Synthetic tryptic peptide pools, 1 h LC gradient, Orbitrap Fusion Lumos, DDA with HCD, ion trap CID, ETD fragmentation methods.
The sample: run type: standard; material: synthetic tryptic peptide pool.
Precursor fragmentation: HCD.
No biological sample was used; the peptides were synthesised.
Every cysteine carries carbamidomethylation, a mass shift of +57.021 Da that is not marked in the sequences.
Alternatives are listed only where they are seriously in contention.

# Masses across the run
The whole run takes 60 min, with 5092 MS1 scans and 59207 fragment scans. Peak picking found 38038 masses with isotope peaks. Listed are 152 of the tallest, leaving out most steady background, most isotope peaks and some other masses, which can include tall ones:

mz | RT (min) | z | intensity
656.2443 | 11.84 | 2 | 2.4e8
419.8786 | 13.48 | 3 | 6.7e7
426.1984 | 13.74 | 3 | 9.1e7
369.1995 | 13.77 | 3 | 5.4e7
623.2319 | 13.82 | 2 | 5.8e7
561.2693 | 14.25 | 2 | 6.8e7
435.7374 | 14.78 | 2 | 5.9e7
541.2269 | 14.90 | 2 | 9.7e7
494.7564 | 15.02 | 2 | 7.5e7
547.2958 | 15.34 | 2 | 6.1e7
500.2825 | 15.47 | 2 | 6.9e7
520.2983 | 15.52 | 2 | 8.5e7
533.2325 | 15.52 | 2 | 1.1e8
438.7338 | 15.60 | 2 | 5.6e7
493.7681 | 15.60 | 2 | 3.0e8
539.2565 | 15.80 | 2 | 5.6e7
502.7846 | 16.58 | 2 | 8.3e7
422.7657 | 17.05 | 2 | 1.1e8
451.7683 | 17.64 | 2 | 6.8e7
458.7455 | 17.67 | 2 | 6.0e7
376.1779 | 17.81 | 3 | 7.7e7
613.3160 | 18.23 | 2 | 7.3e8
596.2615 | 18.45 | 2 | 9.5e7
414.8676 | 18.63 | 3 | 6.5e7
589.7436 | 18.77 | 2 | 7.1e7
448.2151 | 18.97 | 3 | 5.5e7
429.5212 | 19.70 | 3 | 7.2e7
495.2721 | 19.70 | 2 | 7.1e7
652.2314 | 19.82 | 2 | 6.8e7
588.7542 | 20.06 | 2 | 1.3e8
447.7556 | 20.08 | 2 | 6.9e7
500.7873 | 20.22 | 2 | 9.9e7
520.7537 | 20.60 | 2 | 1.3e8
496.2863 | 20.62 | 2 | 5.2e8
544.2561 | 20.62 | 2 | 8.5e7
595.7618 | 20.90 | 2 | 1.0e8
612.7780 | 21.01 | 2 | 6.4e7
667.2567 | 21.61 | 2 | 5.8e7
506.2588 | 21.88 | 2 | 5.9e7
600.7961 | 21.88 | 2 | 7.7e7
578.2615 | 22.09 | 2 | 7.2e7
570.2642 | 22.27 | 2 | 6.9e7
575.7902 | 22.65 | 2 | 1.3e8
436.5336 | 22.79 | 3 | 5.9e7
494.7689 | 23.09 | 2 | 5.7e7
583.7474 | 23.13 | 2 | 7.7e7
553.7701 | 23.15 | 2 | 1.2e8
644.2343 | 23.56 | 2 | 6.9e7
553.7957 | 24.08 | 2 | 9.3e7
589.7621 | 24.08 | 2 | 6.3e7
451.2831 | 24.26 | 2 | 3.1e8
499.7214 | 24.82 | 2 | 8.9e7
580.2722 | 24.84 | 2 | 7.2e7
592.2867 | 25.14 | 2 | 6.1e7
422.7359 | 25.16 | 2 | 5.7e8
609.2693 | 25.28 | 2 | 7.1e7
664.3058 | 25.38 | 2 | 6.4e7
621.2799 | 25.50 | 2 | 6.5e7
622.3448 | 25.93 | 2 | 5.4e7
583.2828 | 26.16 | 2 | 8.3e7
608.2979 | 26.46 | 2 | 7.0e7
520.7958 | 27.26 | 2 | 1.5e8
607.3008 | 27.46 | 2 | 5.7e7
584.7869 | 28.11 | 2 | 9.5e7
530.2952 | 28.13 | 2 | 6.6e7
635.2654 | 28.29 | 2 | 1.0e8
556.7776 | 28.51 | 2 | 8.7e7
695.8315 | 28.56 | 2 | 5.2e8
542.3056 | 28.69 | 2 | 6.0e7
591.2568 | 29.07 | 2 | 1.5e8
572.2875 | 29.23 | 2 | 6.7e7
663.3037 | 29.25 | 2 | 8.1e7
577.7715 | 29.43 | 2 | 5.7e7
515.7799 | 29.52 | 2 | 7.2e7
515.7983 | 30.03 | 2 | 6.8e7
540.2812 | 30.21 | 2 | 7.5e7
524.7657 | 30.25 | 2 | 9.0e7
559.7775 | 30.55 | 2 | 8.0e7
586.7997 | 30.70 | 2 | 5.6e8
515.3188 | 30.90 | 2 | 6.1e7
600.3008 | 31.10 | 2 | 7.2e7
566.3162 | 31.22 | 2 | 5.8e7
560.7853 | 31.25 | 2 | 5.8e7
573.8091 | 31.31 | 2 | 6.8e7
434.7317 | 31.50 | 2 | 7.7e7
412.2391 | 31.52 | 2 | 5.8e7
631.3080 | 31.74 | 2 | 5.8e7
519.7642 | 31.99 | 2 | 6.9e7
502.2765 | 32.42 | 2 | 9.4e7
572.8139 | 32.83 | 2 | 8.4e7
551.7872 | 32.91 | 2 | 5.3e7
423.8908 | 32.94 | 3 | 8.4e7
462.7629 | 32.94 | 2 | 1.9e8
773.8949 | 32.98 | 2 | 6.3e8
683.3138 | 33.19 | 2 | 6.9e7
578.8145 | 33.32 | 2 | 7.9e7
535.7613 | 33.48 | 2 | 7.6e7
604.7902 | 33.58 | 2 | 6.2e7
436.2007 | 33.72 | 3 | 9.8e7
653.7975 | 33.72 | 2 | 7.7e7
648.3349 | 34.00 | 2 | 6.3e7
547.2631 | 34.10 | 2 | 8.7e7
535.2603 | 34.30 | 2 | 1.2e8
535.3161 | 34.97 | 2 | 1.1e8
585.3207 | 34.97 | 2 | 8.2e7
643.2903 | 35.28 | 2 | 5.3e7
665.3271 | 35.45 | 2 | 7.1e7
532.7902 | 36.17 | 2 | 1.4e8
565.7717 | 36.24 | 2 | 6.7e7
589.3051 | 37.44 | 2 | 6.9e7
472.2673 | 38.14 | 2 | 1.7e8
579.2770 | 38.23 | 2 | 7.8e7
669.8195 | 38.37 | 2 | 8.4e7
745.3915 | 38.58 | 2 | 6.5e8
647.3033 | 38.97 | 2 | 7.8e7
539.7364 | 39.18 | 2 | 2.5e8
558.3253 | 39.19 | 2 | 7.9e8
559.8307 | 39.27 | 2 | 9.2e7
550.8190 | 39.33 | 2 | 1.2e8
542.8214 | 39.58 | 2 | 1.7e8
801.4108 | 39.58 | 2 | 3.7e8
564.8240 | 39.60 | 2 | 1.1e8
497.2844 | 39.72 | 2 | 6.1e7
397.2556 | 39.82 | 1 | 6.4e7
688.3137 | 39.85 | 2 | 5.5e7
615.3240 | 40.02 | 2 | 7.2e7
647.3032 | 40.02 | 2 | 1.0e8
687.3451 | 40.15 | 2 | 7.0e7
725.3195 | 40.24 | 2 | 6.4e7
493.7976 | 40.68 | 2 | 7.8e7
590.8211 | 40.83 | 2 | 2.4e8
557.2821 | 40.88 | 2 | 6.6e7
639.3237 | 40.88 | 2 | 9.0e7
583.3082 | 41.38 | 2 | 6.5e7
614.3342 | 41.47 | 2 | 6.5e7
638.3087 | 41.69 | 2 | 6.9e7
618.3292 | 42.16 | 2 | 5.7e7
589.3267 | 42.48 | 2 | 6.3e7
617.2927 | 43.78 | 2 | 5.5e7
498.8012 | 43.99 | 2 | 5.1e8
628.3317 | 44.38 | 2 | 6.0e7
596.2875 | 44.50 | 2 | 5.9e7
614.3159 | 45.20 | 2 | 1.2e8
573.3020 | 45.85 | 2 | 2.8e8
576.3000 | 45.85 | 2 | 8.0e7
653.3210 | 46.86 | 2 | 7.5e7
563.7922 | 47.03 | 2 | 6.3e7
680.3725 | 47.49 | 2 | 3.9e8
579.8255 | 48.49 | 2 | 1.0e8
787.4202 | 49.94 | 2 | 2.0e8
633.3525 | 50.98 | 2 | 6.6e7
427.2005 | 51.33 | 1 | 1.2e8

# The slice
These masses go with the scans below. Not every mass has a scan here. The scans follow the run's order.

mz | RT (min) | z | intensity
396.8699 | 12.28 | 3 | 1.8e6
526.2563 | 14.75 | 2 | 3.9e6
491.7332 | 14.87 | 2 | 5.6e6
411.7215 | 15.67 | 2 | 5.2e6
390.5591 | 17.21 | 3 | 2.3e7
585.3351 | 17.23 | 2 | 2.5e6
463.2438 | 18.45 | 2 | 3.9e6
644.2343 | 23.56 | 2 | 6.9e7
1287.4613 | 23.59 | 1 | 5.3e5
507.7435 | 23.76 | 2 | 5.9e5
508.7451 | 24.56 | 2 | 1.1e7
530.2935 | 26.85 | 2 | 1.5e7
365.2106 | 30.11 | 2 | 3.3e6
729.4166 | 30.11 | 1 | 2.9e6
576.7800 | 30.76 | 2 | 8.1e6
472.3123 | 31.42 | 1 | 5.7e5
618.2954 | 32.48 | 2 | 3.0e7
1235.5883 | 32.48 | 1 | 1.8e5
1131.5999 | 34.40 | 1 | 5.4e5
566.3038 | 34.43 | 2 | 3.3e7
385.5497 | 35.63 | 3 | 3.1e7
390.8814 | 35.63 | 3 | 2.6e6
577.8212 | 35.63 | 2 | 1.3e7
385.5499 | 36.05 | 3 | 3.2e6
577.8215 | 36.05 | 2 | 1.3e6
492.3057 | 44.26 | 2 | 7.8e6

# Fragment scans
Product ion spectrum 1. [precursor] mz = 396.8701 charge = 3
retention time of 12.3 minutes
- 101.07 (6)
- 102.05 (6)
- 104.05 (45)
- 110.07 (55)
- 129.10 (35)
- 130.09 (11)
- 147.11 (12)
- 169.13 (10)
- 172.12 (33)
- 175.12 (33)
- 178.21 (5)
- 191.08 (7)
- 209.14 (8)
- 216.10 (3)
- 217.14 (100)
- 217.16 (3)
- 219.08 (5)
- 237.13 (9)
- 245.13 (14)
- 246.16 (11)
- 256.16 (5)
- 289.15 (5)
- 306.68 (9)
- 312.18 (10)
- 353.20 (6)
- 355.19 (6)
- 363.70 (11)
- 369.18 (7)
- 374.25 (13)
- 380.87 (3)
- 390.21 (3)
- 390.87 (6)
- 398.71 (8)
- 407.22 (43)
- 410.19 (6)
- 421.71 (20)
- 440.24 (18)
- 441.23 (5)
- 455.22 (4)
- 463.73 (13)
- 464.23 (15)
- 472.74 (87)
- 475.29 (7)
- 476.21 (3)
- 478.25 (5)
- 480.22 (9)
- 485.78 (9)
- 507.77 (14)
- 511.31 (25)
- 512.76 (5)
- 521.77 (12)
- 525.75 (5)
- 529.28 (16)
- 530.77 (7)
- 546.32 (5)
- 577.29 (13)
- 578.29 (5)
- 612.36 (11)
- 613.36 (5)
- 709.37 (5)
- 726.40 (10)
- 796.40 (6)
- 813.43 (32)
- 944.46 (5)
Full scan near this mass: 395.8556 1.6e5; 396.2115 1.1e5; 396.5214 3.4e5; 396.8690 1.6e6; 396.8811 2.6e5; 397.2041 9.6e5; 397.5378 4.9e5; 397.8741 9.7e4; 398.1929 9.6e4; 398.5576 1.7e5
Candidates:
- MIMSNTHKAR (0.99)
Fragment ions:
175.12,y1
246.16,y2
374.25,y3
511.31,y4
256.16,y4 2+
612.36,y5
306.68,y5 2+
726.40,y6
363.70,y6 2+
813.43,y7
407.22,y7 2+
944.46,y8
472.74,y8 2+
529.28,y9 2+
245.13,b2
709.37,y6-NH3
355.19,y6-NH3 2+
796.40,y7-NH3
398.71,y7-NH3 2+
463.73,y8-H2O 2+
464.23,y8-NH3 2+
217.14,a2
191.08,int(MS-CO)
216.10,int(NT)
219.08,int(MS)
104.05,immonium M
110.07,immonium H
613.36,y5 isotope

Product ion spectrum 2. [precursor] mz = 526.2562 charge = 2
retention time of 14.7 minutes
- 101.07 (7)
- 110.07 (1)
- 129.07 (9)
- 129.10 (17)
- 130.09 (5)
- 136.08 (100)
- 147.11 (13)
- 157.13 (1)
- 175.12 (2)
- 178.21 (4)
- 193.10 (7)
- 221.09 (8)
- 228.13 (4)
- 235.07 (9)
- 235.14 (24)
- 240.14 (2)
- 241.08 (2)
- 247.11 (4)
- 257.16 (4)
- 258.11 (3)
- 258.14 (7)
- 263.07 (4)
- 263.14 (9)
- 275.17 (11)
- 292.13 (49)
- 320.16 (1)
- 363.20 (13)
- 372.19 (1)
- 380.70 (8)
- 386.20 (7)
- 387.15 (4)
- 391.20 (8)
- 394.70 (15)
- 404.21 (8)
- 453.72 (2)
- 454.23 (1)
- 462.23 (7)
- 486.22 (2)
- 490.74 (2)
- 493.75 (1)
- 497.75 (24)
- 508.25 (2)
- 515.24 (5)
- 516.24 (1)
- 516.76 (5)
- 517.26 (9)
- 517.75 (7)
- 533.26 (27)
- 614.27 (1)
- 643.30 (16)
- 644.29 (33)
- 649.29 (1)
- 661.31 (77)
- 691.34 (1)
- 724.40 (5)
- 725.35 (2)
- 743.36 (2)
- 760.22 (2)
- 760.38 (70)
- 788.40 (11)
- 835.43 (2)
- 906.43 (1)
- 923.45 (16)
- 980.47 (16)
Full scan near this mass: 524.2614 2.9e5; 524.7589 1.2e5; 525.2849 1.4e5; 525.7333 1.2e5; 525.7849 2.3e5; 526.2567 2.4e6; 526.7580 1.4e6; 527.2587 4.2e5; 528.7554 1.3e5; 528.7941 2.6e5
Candidates:
- AGYVQEEQK (0.99)
Fragment ions:
147.11,y1
275.17,y2
404.21,y3
533.26,y4
661.31,y5
760.38,y6
380.70,y6 2+
923.45,y7
462.23,y7 2+
980.47,y8
129.07,b2
292.13,b3
391.20,b4
129.10,y1-H2O
130.09,y1-NH3
257.16,y2-H2O
258.14,y2-NH3
386.20,y3-H2O
515.24,y4-H2O
643.30,y5-H2O
644.29,y5-NH3
743.36,y6-NH3
453.72,y7-NH3 2+
101.07,a2
363.20,a4
193.10,int(GY-CO)
221.09,int(GY)
228.13,int(VQ)
235.14,int(YV-CO)
258.11,int(QE)
263.14,int(YV)
320.16,int(GYV)
387.15,int(QEE)
486.22,int(VQEE)
136.08,immonium Y
516.24,y4-H2O isotope

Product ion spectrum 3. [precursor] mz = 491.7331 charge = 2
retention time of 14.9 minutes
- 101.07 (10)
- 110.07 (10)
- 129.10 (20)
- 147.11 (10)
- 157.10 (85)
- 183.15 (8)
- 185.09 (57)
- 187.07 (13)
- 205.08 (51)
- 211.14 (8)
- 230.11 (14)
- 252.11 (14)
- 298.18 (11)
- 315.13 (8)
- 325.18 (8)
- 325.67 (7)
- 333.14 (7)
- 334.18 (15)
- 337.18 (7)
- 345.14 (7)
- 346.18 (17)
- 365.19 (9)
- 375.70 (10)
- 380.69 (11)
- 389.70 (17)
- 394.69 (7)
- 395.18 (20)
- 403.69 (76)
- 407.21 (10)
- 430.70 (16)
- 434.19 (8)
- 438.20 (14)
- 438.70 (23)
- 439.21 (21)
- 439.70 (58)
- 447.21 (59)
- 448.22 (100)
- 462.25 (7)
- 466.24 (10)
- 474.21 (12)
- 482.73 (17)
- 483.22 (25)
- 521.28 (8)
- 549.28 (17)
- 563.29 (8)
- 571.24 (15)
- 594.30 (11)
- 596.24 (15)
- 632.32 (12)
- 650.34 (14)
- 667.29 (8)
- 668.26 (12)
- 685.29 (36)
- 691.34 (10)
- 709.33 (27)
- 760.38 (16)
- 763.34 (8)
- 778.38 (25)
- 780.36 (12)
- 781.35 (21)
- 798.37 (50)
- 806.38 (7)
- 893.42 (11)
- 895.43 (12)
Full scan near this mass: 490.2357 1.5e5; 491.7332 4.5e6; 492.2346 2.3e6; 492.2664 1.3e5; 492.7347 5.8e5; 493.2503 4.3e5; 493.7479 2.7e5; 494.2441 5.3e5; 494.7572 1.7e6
Candidates:
- SPLNHTQDA (0.99)
Fragment ions:
205.08,y2
333.14,y3
434.19,y4
571.24,y5
685.29,y6
798.37,y7
895.43,y8
448.22,y8 2+
185.09,b2
298.18,b3
549.28,b5
778.38,b7
389.70,b7 2+
447.21,b8 2+
187.07,y2-H2O
315.13,y3-H2O
668.26,y6-NH3
780.36,y7-H2O
781.35,y7-NH3
439.21,y8-H2O 2+
439.70,y8-NH3 2+
632.32,b6-H2O
760.38,b7-H2O
380.69,b7-H2O 2+
438.20,b8-H2O 2+
438.70,b8-NH3 2+
157.10,a2
521.28,a5
482.73,precursor-H2O 2+
483.22,precursor-NH3 2+
183.15,int(PL-CO)
211.14,int(PL)
230.11,int(TQ)
252.11,int(NH)
345.14,int(TQD)
365.19,int(LNH)
462.25,int(PLNH)
466.24,int(LNHT)
563.29,int(PLNHT)
101.07,immonium Q
110.07,immonium H

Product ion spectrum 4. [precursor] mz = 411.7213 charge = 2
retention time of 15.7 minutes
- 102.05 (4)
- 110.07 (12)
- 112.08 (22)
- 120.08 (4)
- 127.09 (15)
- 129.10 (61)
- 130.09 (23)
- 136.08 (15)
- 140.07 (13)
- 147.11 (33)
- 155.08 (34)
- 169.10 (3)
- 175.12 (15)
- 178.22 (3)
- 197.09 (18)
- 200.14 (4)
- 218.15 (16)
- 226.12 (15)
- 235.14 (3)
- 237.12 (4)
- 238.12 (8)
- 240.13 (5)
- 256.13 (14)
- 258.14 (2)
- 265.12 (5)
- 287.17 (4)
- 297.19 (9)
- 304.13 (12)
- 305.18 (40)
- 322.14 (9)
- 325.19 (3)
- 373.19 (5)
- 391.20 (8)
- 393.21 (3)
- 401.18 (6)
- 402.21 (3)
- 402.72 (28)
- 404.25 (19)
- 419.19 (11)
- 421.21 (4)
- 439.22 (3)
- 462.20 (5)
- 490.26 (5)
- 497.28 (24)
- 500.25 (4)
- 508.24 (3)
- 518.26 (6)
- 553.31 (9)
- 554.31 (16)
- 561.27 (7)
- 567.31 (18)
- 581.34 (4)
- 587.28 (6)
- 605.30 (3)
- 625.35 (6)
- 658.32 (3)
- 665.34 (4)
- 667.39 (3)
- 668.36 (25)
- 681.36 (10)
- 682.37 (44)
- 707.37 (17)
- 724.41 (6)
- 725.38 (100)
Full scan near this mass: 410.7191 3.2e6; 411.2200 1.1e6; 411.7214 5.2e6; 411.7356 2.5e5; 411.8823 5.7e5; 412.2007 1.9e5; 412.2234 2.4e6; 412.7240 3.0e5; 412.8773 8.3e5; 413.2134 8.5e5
Candidates:
- PGTYVSAK (0.99)
Fragment ions:
147.11,y1
218.15,y2
305.18,y3
404.25,y4
567.31,y5
668.36,y6
725.38,y7
155.08,b2
256.13,b3
419.19,b4
518.26,b5
605.30,b6
129.10,y1-H2O
130.09,y1-NH3
200.14,y2-H2O
287.17,y3-H2O
707.37,y7-H2O
238.12,b3-H2O
401.18,b4-H2O
500.25,b5-H2O
587.28,b6-H2O
658.32,b7-H2O
127.09,a2
391.20,a4
490.26,a5
402.72,precursor-H2O 2+
237.12,int(TY-CO)
240.13,int(VSA-H2O)
258.14,int(VSA)
265.12,int(TY)
304.13,int(GTY-H2O)
322.14,int(GTY)
421.21,int(GTYV)
136.08,immonium Y

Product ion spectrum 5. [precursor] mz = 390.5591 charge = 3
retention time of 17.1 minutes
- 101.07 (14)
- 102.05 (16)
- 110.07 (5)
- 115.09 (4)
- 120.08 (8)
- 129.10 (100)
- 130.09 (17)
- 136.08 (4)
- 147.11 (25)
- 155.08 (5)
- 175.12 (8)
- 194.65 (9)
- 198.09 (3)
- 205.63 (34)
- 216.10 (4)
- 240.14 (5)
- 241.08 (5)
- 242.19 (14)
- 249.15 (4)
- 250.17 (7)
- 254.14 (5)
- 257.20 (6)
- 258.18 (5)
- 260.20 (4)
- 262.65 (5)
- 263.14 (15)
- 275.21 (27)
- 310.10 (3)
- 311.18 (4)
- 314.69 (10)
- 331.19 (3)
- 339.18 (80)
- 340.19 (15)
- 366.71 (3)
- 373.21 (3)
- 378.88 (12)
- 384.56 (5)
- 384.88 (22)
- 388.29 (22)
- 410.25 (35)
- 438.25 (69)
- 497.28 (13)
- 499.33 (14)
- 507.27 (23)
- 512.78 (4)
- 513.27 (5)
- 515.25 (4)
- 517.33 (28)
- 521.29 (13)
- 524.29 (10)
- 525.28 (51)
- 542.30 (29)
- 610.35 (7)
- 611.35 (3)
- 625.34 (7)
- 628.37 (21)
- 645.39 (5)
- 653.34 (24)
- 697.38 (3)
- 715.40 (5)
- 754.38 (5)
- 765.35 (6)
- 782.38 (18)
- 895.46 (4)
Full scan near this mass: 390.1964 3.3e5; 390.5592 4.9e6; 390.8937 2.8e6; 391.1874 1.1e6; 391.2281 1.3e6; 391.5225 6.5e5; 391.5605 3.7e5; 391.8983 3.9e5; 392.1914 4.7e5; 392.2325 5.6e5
Candidates:
- [Gln->pyro-Glu]-QARVSQELKK (0.99)
Fragment ions:
147.11,y1
275.21,y2
388.29,y3
194.65,y3 2+
517.33,y4
645.39,y5
366.71,y6 2+
339.18,b3
438.25,b4
525.28,b5
263.14,b5 2+
653.34,b6
782.38,b7
895.46,b8
129.10,y1-H2O
130.09,y1-NH3
257.20,y2-H2O
258.18,y2-NH3
499.33,y4-H2O
250.17,y4-H2O 2+
628.37,y5-NH3
314.69,y5-NH3 2+
715.40,y6-NH3
507.27,b5-H2O
254.14,b5-H2O 2+
765.35,b7-NH3
155.08,a2
311.18,a3
410.25,a4
497.28,a5
625.34,a6
754.38,a7
384.56,precursor-H2O 3+
384.88,precursor-NH3 3+
198.09,int(SQ-H2O)
216.10,int(SQ)
242.19,int(LK)
101.07,immonium Q
102.05,immonium E
340.19,b3 isotope

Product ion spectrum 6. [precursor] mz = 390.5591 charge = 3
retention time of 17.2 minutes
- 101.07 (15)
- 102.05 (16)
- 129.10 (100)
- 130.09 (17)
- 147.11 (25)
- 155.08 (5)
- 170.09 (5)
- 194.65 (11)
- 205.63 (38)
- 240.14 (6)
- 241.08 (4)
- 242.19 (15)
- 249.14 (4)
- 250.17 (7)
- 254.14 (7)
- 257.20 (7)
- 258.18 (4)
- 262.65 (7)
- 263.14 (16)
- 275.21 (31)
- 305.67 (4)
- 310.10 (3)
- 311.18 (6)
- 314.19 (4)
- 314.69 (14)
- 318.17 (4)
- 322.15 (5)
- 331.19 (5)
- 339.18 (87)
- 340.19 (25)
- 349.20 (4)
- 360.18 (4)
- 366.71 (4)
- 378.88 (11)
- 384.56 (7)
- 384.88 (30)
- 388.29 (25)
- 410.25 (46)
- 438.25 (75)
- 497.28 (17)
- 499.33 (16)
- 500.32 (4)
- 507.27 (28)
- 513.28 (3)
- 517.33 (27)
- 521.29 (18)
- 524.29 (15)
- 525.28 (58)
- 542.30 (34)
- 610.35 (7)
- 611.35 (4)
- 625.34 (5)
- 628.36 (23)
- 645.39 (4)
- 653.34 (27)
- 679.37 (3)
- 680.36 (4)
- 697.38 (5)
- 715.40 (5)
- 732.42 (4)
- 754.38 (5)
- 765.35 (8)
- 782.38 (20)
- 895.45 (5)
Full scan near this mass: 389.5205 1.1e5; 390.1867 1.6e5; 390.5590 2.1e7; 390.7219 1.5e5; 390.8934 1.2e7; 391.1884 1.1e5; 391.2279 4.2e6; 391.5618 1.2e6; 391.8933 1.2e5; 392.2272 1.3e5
The same precursor as scan 5 and at about the same time. Shared peaks include that scan's b7, y1, y2, y3, y3 2+, y4, y5 and y6 2+.
Candidates:
- [Gln->pyro-Glu]-QARVSQELKK (0.99)
Fragment ions:
147.11,y1
275.21,y2
388.29,y3
194.65,y3 2+
517.33,y4
645.39,y5
732.42,y6
366.71,y6 2+
339.18,b3
170.09,b3 2+
438.25,b4
525.28,b5
263.14,b5 2+
653.34,b6
782.38,b7
129.10,y1-H2O
130.09,y1-NH3
257.20,y2-H2O
258.18,y2-NH3
499.33,y4-H2O
250.17,y4-H2O 2+
628.36,y5-NH3
314.19,y5-H2O 2+
314.69,y5-NH3 2+
715.40,y6-NH3
322.15,b3-NH3
507.27,b5-H2O
254.14,b5-H2O 2+
318.17,b6-H2O 2+
765.35,b7-NH3
155.08,a2
311.18,a3
410.25,a4
497.28,a5
625.34,a6
754.38,a7
384.56,precursor-H2O 3+
384.88,precursor-NH3 3+
242.19,int(LK)
101.07,immonium Q
102.05,immonium E
500.32,y4-H2O isotope

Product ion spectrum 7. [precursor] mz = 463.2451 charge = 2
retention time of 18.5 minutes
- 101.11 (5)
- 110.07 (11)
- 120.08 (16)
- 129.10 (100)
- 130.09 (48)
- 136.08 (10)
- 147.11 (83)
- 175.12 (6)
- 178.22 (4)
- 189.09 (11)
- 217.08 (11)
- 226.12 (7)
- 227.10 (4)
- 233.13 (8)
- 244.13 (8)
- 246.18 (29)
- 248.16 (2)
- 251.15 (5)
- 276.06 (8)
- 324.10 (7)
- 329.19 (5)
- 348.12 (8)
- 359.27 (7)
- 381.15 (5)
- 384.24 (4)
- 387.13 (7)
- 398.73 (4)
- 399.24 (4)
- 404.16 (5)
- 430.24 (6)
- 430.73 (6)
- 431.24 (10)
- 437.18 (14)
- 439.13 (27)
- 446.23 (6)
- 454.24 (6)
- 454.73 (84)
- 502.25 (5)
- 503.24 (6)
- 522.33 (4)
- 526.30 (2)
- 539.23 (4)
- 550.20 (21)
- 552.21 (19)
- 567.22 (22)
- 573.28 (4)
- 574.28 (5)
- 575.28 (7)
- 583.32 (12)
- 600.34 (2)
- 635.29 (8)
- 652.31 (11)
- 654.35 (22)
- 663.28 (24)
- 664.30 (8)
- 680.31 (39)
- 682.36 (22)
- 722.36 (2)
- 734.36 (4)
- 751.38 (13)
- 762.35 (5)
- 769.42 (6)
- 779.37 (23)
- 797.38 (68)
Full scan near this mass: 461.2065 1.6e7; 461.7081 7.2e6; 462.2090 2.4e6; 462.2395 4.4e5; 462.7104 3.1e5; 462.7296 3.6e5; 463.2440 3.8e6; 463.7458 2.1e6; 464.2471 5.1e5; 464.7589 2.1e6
Candidates:
- KDCYLVK (0.99)
Fragment ions:
147.11,y1
246.18,y2
359.27,y3
522.33,y4
682.36,y5
797.38,y6
244.13,b2
404.16,b3
567.22,b4
680.31,b5
779.37,b6
129.10,y1-H2O
130.09,y1-NH3
226.12,b2-H2O
227.10,b2-NH3
387.13,b3-NH3
550.20,b4-NH3
663.28,b5-NH3
762.35,b6-NH3
101.11,a1
539.23,a4
652.31,a5
751.38,a6
454.24,precursor-H2O 2+
454.73,precursor-NH3 2+
276.06,int(DC)
324.10,int(CY)
437.18,int(CYL)
439.13,int(DCY)
552.21,int(DCYL)
136.08,immonium Y

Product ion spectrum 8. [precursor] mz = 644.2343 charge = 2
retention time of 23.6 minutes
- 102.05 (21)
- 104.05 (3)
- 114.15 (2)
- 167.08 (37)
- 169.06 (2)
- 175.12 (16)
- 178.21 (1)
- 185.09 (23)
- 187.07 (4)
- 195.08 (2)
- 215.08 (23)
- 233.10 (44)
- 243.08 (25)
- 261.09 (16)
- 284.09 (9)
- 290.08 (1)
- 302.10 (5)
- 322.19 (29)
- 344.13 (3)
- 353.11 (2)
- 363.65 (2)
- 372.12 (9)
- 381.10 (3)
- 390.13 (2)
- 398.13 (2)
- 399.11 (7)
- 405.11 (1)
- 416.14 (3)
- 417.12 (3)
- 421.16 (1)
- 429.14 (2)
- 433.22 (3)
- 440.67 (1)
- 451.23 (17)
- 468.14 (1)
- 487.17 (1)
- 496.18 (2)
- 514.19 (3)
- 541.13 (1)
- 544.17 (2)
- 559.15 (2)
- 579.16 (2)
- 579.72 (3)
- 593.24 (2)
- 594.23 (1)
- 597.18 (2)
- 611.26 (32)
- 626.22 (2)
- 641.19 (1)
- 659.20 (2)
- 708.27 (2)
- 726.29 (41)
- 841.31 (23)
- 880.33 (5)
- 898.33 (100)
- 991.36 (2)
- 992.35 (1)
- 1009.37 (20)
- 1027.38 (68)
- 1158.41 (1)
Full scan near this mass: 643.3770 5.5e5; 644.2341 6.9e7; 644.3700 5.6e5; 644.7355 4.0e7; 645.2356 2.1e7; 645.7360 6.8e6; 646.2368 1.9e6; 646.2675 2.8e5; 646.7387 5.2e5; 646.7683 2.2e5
Candidates:
- EMEGDDCEFR (0.99)
Fragment ions:
175.12,y1
322.19,y2
451.23,y3
611.26,y4
726.29,y5
363.65,y5 2+
841.31,y6
421.16,y6 2+
898.33,y7
1027.38,y8
514.19,y8 2+
1158.41,y9
579.72,y9 2+
261.09,b2
390.13,b3
433.22,y3-H2O
593.24,y4-H2O
594.23,y4-NH3
708.27,y5-H2O
880.33,y7-H2O
440.67,y7-H2O 2+
1009.37,y8-H2O
243.08,b2-H2O
372.12,b3-H2O
429.14,b4-H2O
544.17,b5-H2O
659.20,b6-H2O
102.05,a1
233.10,a2
169.06,int(EG-H2O)
187.07,int(EG)
284.09,int(EGD-H2O)
290.08,int(CE)
302.10,int(EGD)
405.11,int(DCE)
417.12,int(EGDD)
104.05,immonium M

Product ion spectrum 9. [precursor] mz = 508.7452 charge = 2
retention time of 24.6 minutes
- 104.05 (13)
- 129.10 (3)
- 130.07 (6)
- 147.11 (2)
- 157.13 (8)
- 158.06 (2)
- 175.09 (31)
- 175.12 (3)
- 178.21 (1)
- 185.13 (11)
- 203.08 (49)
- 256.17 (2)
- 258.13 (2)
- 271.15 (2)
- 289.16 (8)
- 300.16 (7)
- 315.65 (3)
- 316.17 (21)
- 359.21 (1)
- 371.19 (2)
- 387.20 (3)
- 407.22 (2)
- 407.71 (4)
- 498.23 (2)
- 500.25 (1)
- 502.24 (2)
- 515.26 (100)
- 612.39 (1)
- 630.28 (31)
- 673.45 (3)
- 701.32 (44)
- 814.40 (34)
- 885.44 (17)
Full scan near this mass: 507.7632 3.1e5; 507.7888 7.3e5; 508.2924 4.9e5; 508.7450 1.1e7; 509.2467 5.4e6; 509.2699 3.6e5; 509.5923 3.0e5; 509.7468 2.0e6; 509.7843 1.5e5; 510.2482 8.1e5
Candidates:
- MALADPENR (0.99)
Fragment ions:
289.16,y2
515.26,y4
258.13,y4 2+
630.28,y5
315.65,y5 2+
701.32,y6
814.40,y7
407.71,y7 2+
885.44,y8
203.08,b2
316.17,b3
387.20,b4
502.24,b5
271.15,y2-H2O
498.23,y4-NH3
175.09,a2
359.21,a4
157.13,int(AL-CO)
185.13,int(AL)
256.17,int(ALA)
300.16,int(LAD)
371.19,int(ALAD)
104.05,immonium M

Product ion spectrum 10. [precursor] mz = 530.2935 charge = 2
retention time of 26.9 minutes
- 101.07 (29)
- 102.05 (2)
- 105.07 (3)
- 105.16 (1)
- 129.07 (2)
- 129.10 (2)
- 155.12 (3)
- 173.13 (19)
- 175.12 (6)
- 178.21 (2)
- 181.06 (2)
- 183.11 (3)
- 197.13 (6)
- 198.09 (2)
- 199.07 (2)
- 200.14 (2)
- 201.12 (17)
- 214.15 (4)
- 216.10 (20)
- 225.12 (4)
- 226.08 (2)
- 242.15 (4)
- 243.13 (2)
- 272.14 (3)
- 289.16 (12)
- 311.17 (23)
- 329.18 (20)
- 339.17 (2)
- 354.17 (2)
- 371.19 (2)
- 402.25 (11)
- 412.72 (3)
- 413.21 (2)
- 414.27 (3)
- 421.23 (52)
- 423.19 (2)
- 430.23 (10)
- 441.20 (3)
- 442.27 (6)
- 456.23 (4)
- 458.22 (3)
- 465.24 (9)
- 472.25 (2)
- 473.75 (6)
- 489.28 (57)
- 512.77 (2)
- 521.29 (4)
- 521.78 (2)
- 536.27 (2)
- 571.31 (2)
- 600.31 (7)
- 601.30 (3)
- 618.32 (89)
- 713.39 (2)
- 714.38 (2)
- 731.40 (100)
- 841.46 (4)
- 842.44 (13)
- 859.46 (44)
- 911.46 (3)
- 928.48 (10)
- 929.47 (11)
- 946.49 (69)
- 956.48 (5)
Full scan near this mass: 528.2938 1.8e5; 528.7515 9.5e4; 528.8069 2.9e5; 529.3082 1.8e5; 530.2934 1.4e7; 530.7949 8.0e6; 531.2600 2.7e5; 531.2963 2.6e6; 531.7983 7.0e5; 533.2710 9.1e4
Candidates:
- ISQLESLNR (0.99)
Fragment ions:
175.12,y1
289.16,y2
402.25,y3
489.28,y4
618.32,y5
731.40,y6
859.46,y7
430.23,y7 2+
946.49,y8
473.75,y8 2+
201.12,b2
329.18,b3
442.27,b4
571.31,b5
272.14,y2-NH3
472.25,y4-NH3
600.31,y5-H2O
713.39,y6-H2O
714.38,y6-NH3
841.46,y7-H2O
842.44,y7-NH3
421.23,y7-H2O 2+
928.48,y8-H2O
929.47,y8-NH3
465.24,y8-NH3 2+
183.11,b2-H2O
311.17,b3-H2O
173.13,a2
414.27,a4
521.29,precursor-H2O 2+
521.78,precursor-NH3 2+
198.09,int(SQ-H2O)
214.15,int(QL-CO)
216.10,int(SQ)
225.12,int(LE-H2O)
242.15,int(QL)
243.13,int(LE)
371.19,int(QLE)
458.22,int(SQLE)
101.07,immonium Q
102.05,immonium E

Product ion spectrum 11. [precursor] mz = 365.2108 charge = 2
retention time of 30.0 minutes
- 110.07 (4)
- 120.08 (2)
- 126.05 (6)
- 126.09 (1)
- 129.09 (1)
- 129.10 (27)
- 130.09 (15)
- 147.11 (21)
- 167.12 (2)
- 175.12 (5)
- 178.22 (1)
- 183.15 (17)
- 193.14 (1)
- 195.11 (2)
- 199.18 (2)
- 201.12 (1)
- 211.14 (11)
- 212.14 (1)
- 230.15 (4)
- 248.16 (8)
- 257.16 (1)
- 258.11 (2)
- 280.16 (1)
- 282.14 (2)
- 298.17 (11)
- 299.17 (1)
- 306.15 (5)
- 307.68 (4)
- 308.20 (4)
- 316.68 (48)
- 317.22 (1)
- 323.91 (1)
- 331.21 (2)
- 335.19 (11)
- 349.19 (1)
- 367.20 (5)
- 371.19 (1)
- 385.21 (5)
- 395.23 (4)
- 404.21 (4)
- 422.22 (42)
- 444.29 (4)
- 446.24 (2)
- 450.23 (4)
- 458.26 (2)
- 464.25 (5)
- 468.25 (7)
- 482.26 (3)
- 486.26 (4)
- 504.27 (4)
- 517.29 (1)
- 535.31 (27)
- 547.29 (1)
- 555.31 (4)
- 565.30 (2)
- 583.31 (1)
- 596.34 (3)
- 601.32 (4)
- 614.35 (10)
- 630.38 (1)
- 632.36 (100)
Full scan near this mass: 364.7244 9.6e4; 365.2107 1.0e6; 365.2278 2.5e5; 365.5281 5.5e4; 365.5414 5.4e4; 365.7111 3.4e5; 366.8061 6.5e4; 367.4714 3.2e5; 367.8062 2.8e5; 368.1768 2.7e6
Candidates:
- PPLSSTK (0.99)
Fragment ions:
147.11,y1
248.16,y2
335.19,y3
422.22,y4
535.31,y5
632.36,y6
316.68,y6 2+
195.11,b2
308.20,b3
395.23,b4
482.26,b5
583.31,b6
129.10,y1-H2O
130.09,y1-NH3
230.15,y2-H2O
404.21,y4-H2O
517.29,y5-H2O
614.35,y6-H2O
307.68,y6-H2O 2+
464.25,b5-H2O
565.30,b6-H2O
167.12,a2
555.31,a6
183.15,int(PL-CO)
201.12,int(LS)
211.14,int(PL)
280.16,int(PLS-H2O)
298.17,int(PLS)
385.21,int(PLSS)
486.26,int(PLSST)
299.17,int(PLS) isotope

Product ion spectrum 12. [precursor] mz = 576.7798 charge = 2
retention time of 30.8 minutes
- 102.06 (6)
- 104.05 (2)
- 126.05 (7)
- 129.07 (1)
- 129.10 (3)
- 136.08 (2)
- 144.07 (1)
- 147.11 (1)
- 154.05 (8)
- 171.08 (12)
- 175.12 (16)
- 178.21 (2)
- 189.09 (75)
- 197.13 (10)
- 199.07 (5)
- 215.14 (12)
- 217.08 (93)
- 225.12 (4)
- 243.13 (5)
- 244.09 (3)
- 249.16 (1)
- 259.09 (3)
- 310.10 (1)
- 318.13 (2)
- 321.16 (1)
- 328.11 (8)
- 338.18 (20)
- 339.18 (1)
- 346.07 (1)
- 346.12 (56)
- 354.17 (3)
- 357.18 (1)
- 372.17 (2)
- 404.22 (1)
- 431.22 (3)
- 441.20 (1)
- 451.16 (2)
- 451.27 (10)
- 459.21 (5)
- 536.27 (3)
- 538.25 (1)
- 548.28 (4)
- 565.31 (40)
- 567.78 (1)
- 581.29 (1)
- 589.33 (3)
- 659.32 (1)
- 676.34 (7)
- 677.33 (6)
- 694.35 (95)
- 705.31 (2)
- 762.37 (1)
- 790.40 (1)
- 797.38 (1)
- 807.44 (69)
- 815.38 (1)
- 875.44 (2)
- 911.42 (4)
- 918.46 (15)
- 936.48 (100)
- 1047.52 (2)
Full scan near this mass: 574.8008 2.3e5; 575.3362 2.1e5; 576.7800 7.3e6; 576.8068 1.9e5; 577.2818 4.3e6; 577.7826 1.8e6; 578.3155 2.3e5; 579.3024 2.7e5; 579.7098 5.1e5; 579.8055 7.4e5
Candidates:
- SEEIENLYR (0.99)
Fragment ions:
175.12,y1
338.18,y2
451.27,y3
565.31,y4
694.35,y5
807.44,y6
404.22,y6 2+
936.48,y7
217.08,b2
346.12,b3
459.21,b4
815.38,b7
321.16,y2-NH3
548.28,y4-NH3
676.34,y5-H2O
677.33,y5-NH3
790.40,y6-NH3
918.46,y7-H2O
1047.52,y8-H2O
199.07,b2-H2O
328.11,b3-H2O
441.20,b4-H2O
189.09,a2
318.13,a3
431.22,a4
215.14,int(EI-CO)
225.12,int(EI-H2O)
243.13,int(EI)
244.09,int(EN)
259.09,int(EE)
354.17,int(EEI-H2O)
357.18,int(IEN)
372.17,int(EEI)
102.06,immonium E
136.08,immonium Y
339.18,y2 isotope

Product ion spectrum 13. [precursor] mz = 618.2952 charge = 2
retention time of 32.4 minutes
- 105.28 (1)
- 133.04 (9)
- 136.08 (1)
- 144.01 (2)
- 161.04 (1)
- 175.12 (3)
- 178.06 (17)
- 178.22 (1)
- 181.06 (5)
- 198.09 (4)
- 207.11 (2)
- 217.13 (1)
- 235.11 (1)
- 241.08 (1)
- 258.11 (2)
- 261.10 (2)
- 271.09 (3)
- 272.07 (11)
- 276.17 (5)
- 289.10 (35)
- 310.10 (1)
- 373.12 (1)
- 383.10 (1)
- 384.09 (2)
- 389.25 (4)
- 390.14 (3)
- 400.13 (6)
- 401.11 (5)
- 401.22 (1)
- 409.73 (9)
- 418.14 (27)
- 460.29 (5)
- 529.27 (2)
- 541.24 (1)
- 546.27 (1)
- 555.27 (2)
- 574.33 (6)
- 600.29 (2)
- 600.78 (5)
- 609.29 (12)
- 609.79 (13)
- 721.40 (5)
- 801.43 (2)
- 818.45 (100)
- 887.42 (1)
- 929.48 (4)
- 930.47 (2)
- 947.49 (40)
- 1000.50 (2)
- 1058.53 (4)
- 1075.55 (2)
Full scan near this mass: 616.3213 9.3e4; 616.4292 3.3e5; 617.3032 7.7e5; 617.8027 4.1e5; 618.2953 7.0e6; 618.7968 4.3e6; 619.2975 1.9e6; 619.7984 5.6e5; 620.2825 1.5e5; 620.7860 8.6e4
Candidates:
- CQEPFNALTR (0.99)
Fragment ions:
175.12,y1
276.17,y2
389.25,y3
460.29,y4
574.33,y5
721.40,y6
818.45,y7
409.73,y7 2+
947.49,y8
1075.55,y9
289.10,b2
418.14,b3
801.43,y7-NH3
401.22,y7-NH3 2+
929.48,y8-H2O
930.47,y8-NH3
1058.53,y9-NH3
529.27,y9-H2O 2+
271.09,b2-H2O
272.07,b2-NH3
400.13,b3-H2O
401.11,b3-NH3
133.04,a1
261.10,a2
390.14,a3
609.29,precursor-H2O 2+
609.79,precursor-NH3 2+
258.11,int(QE)

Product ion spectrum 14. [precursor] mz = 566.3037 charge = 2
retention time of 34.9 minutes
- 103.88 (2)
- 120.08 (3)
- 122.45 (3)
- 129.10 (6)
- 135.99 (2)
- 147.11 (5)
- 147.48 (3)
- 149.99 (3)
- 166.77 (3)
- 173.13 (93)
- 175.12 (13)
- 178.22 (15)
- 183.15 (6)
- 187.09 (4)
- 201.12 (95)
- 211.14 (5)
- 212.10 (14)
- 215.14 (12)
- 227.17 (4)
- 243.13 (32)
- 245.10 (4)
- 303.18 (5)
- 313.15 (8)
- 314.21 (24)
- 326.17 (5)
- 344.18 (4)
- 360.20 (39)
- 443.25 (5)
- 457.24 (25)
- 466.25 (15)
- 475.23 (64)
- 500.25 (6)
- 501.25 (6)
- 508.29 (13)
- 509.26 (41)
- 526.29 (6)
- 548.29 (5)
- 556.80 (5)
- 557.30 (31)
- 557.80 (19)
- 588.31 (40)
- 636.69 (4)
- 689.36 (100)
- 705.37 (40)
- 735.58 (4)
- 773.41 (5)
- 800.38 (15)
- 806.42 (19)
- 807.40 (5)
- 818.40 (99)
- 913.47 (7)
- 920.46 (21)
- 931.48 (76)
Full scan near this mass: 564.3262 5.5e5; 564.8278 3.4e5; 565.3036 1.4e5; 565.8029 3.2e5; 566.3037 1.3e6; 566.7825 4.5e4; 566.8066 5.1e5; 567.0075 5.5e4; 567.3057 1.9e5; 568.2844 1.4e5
Candidates:
- SLLETLN[Deamidated]GQR (0.99)
Fragment ions:
175.12,y1
360.20,y3
475.23,y4
588.31,y5
689.36,y6
818.40,y7
931.48,y8
466.25,y8 2+
201.12,b2
314.21,b3
443.25,b4
800.38,y7-H2O
913.47,y8-H2O
457.24,y8-H2O 2+
526.29,b5-H2O
173.13,a2
557.30,precursor-H2O 2+
557.80,precursor-NH3 2+
215.14,int(TL)
227.17,int(LL)
243.13,int(LE)
326.17,int(LET-H2O)
344.18,int(LET)

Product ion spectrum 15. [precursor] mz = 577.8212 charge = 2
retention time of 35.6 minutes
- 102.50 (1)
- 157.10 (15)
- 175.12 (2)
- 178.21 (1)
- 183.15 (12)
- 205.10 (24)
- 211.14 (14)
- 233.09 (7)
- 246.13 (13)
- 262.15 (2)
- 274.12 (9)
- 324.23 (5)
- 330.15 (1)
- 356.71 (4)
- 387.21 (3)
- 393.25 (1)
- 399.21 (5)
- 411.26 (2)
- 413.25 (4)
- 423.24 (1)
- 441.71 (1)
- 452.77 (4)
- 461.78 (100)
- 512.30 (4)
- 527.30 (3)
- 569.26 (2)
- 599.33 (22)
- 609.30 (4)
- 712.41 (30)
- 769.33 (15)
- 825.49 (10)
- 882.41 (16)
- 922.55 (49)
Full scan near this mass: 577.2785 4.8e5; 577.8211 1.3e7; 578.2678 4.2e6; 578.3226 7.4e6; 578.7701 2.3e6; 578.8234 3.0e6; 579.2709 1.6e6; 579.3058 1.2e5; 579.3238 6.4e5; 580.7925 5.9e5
Candidates:
- TMPLLSLHSR (0.99)
Fragment ions:
175.12,y1
262.15,y2
399.21,y3
512.30,y4
599.33,y5
712.41,y6
356.71,y6 2+
825.49,y7
413.25,y7 2+
922.55,y8
461.78,y8 2+
527.30,y9 2+
233.09,b2
330.15,b3
452.77,y8-H2O 2+
205.10,a2
183.15,int(PL-CO)
211.14,int(PL)
324.23,int(PLL)
411.26,int(PLLS)

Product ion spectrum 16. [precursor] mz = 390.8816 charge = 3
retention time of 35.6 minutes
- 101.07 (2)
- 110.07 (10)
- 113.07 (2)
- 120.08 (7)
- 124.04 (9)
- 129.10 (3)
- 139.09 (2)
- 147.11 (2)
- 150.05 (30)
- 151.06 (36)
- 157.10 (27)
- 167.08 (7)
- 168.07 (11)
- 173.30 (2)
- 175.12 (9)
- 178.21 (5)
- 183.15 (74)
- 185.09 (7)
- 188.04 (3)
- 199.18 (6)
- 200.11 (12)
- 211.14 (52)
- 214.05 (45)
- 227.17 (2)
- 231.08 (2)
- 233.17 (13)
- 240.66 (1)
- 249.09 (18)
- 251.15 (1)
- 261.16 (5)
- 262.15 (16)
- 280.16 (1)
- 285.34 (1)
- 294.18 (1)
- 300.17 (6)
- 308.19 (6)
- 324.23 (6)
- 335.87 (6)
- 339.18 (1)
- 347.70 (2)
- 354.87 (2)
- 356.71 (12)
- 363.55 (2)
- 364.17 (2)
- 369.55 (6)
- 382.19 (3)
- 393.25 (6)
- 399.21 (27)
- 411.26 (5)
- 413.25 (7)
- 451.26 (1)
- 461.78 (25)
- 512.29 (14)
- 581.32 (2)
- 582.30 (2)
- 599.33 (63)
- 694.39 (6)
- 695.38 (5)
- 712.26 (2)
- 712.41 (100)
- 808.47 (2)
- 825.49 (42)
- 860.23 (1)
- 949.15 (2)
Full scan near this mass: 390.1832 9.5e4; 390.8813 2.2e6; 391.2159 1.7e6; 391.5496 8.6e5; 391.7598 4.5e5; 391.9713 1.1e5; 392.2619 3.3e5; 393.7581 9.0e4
Compared with scan 15, this peptide measures about 16.00 Da heavier. Shared peaks include scan 15's y3, y4, y5, y6, y6 2+, y7, y7 2+ and y8 2+. Shifted by that mass: that scan's b2 to 249.09.
Candidates:
- TM[Oxidation]PLLSLHSR (0.99)
Fragment ions:
175.12,y1
262.15,y2
399.21,y3
200.11,y3 2+
512.29,y4
599.33,y5
300.17,y5 2+
712.41,y6
356.71,y6 2+
825.49,y7
413.25,y7 2+
461.78,y8 2+
308.19,y8 3+
249.09,b2
382.19,y3-NH3
582.30,y5-NH3
694.39,y6-H2O
695.38,y6-NH3
808.47,y7-NH3
185.09,b2-CH4SO
231.08,b2-H2O
369.55,precursor-CH4SO 3+
183.15,int(PL-CO)
199.18,int(LL-CO)
211.14,int(PL)
227.17,int(LL)
251.15,int(LH)
324.23,int(PLL)
411.26,int(PLLS)
451.26,int(LSLH)
110.07,immonium H

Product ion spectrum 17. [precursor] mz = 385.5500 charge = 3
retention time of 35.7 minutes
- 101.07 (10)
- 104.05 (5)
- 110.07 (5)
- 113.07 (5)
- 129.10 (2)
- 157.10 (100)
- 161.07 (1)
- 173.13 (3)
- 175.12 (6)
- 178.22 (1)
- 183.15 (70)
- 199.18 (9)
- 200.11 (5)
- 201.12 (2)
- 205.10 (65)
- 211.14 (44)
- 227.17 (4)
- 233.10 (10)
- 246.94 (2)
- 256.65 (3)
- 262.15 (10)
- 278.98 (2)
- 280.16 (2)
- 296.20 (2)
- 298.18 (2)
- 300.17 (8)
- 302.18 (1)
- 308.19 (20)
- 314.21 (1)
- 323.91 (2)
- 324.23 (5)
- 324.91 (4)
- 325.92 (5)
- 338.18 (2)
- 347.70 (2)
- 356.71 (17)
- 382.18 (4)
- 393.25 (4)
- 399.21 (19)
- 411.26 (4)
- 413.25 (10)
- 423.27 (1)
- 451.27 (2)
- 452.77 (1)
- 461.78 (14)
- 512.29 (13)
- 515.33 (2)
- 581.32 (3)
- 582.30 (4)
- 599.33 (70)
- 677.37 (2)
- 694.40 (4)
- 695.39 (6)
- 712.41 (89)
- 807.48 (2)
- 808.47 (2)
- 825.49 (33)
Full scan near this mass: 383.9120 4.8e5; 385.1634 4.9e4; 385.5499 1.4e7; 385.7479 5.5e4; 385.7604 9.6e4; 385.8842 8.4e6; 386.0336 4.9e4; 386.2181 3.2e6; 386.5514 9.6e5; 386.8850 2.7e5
Same neutral mass as scan 15, in a different charge state and at about the same time. The peaks in common include that scan's y3, y4, y5, y6, y6 2+, y7, y7 2+ and y8 2+.
Candidates:
- TMPLLSLHSR (0.99)
Fragment ions:
175.12,y1
262.15,y2
399.21,y3
200.11,y3 2+
512.29,y4
256.65,y4 2+
599.33,y5
300.17,y5 2+
712.41,y6
356.71,y6 2+
825.49,y7
413.25,y7 2+
461.78,y8 2+
308.19,y8 3+
233.10,b2
382.18,y3-NH3
581.32,y5-H2O
582.30,y5-NH3
694.40,y6-H2O
695.39,y6-NH3
347.70,y6-H2O 2+
807.48,y7-H2O
808.47,y7-NH3
452.77,y8-H2O 2+
205.10,a2
173.13,int(LS-CO)
183.15,int(PL-CO)
199.18,int(LL-CO)
201.12,int(LS)
211.14,int(PL)
227.17,int(LL)
296.20,int(LLS-H2O)
314.21,int(LLS)
324.23,int(PLL)
338.18,int(SLH)
411.26,int(PLLS)
451.27,int(LSLH)
104.05,immonium M
110.07,immonium H

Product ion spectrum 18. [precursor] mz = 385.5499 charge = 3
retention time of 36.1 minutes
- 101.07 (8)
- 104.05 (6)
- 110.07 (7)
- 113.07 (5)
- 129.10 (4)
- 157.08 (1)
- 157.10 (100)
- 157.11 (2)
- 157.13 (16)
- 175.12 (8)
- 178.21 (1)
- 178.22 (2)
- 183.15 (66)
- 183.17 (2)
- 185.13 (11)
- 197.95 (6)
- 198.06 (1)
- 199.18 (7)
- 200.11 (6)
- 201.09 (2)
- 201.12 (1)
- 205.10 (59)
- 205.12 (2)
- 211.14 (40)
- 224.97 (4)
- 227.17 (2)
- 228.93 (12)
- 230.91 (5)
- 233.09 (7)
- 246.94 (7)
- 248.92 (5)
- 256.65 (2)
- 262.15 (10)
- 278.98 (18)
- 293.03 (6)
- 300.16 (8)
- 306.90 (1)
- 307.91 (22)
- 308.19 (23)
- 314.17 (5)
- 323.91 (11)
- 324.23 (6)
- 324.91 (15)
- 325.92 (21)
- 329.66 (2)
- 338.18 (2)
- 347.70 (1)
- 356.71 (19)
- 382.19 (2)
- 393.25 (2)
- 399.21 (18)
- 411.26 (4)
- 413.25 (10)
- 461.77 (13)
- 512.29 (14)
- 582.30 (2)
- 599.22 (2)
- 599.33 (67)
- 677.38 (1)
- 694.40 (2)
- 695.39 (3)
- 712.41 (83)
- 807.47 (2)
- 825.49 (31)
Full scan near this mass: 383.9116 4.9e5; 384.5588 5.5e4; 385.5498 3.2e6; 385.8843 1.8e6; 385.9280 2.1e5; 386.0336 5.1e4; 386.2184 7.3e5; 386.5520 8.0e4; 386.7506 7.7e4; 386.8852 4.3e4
Same neutral mass as scan 15, in a different charge state and at about the same time. The peaks in common include that scan's y3, y4, y5, y6, y6 2+, y7, y7 2+ and y8 2+.
Candidates:
- TMPLLSLHSR (0.99)
Fragment ions:
175.12,y1
262.15,y2
399.21,y3
200.11,y3 2+
512.29,y4
256.65,y4 2+
599.33,y5
300.16,y5 2+
712.41,y6
356.71,y6 2+
825.49,y7
413.25,y7 2+
461.77,y8 2+
308.19,y8 3+
233.09,b2
157.11,y1-H2O
382.19,y3-NH3
582.30,y5-NH3
694.40,y6-H2O
695.39,y6-NH3
347.70,y6-H2O 2+
205.10,a2
183.15,int(PL-CO)
199.18,int(LL-CO)
201.12,int(LS)
211.14,int(PL)
227.17,int(LL)
324.23,int(PLL)
338.18,int(SLH)
411.26,int(PLLS)
104.05,immonium M
110.07,immonium H

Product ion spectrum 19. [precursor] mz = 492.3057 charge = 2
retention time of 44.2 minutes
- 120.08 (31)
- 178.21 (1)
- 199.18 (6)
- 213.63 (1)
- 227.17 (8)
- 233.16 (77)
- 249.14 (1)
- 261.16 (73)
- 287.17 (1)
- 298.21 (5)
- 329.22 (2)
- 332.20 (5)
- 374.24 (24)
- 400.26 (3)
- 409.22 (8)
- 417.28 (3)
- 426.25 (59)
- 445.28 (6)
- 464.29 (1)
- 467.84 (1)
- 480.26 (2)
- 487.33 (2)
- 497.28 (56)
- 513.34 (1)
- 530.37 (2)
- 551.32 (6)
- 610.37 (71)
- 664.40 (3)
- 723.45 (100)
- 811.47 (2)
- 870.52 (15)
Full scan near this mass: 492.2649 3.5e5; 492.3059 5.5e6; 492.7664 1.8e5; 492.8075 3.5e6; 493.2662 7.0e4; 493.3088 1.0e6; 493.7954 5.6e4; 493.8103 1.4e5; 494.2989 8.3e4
Candidates:
- LFLLAPGPR (0.99)
Fragment ions:
426.25,y4
213.63,y4 2+
497.28,y5
249.14,y5 2+
610.37,y6
723.45,y7
870.52,y8
261.16,b2
374.24,b3
487.33,b4
409.22,y4-NH3
480.26,y5-NH3
233.16,a2
199.18,int(LL-CO)
227.17,int(LL)
298.21,int(LLA)
445.28,int(FLLA)
120.08,immonium F

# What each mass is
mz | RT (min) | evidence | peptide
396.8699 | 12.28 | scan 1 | MIMSNTHKAR
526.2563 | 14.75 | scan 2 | AGYVQEEQK
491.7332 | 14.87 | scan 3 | SPLNHTQDA
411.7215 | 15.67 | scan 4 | PGTYVSAK
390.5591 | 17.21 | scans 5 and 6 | [Gln->pyro-Glu]-QARVSQELKK
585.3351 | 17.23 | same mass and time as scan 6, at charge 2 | [Gln->pyro-Glu]-QARVSQELKK
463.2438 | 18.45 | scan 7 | KDCYLVK
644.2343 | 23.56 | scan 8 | EMEGDDCEFR
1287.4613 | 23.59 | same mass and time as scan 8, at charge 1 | EMEGDDCEFR
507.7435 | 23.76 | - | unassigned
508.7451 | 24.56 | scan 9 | MALADPENR
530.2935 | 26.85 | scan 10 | ISQLESLNR
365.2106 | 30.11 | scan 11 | PPLSSTK
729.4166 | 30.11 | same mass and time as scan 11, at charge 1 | PPLSSTK
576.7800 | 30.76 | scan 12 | SEEIENLYR
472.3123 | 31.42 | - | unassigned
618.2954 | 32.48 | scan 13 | CQEPFNALTR
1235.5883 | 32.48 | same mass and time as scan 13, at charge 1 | CQEPFNALTR
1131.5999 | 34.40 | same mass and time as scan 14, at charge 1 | SLLETLN[Deamidated]GQR
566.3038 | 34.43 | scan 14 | SLLETLN[Deamidated]GQR
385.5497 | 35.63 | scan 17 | TMPLLSLHSR
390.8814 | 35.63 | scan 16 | TM[Oxidation]PLLSLHSR
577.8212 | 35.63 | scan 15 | TMPLLSLHSR
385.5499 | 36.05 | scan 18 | TMPLLSLHSR
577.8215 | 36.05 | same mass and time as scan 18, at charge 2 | TMPLLSLHSR
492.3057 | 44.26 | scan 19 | LFLLAPGPR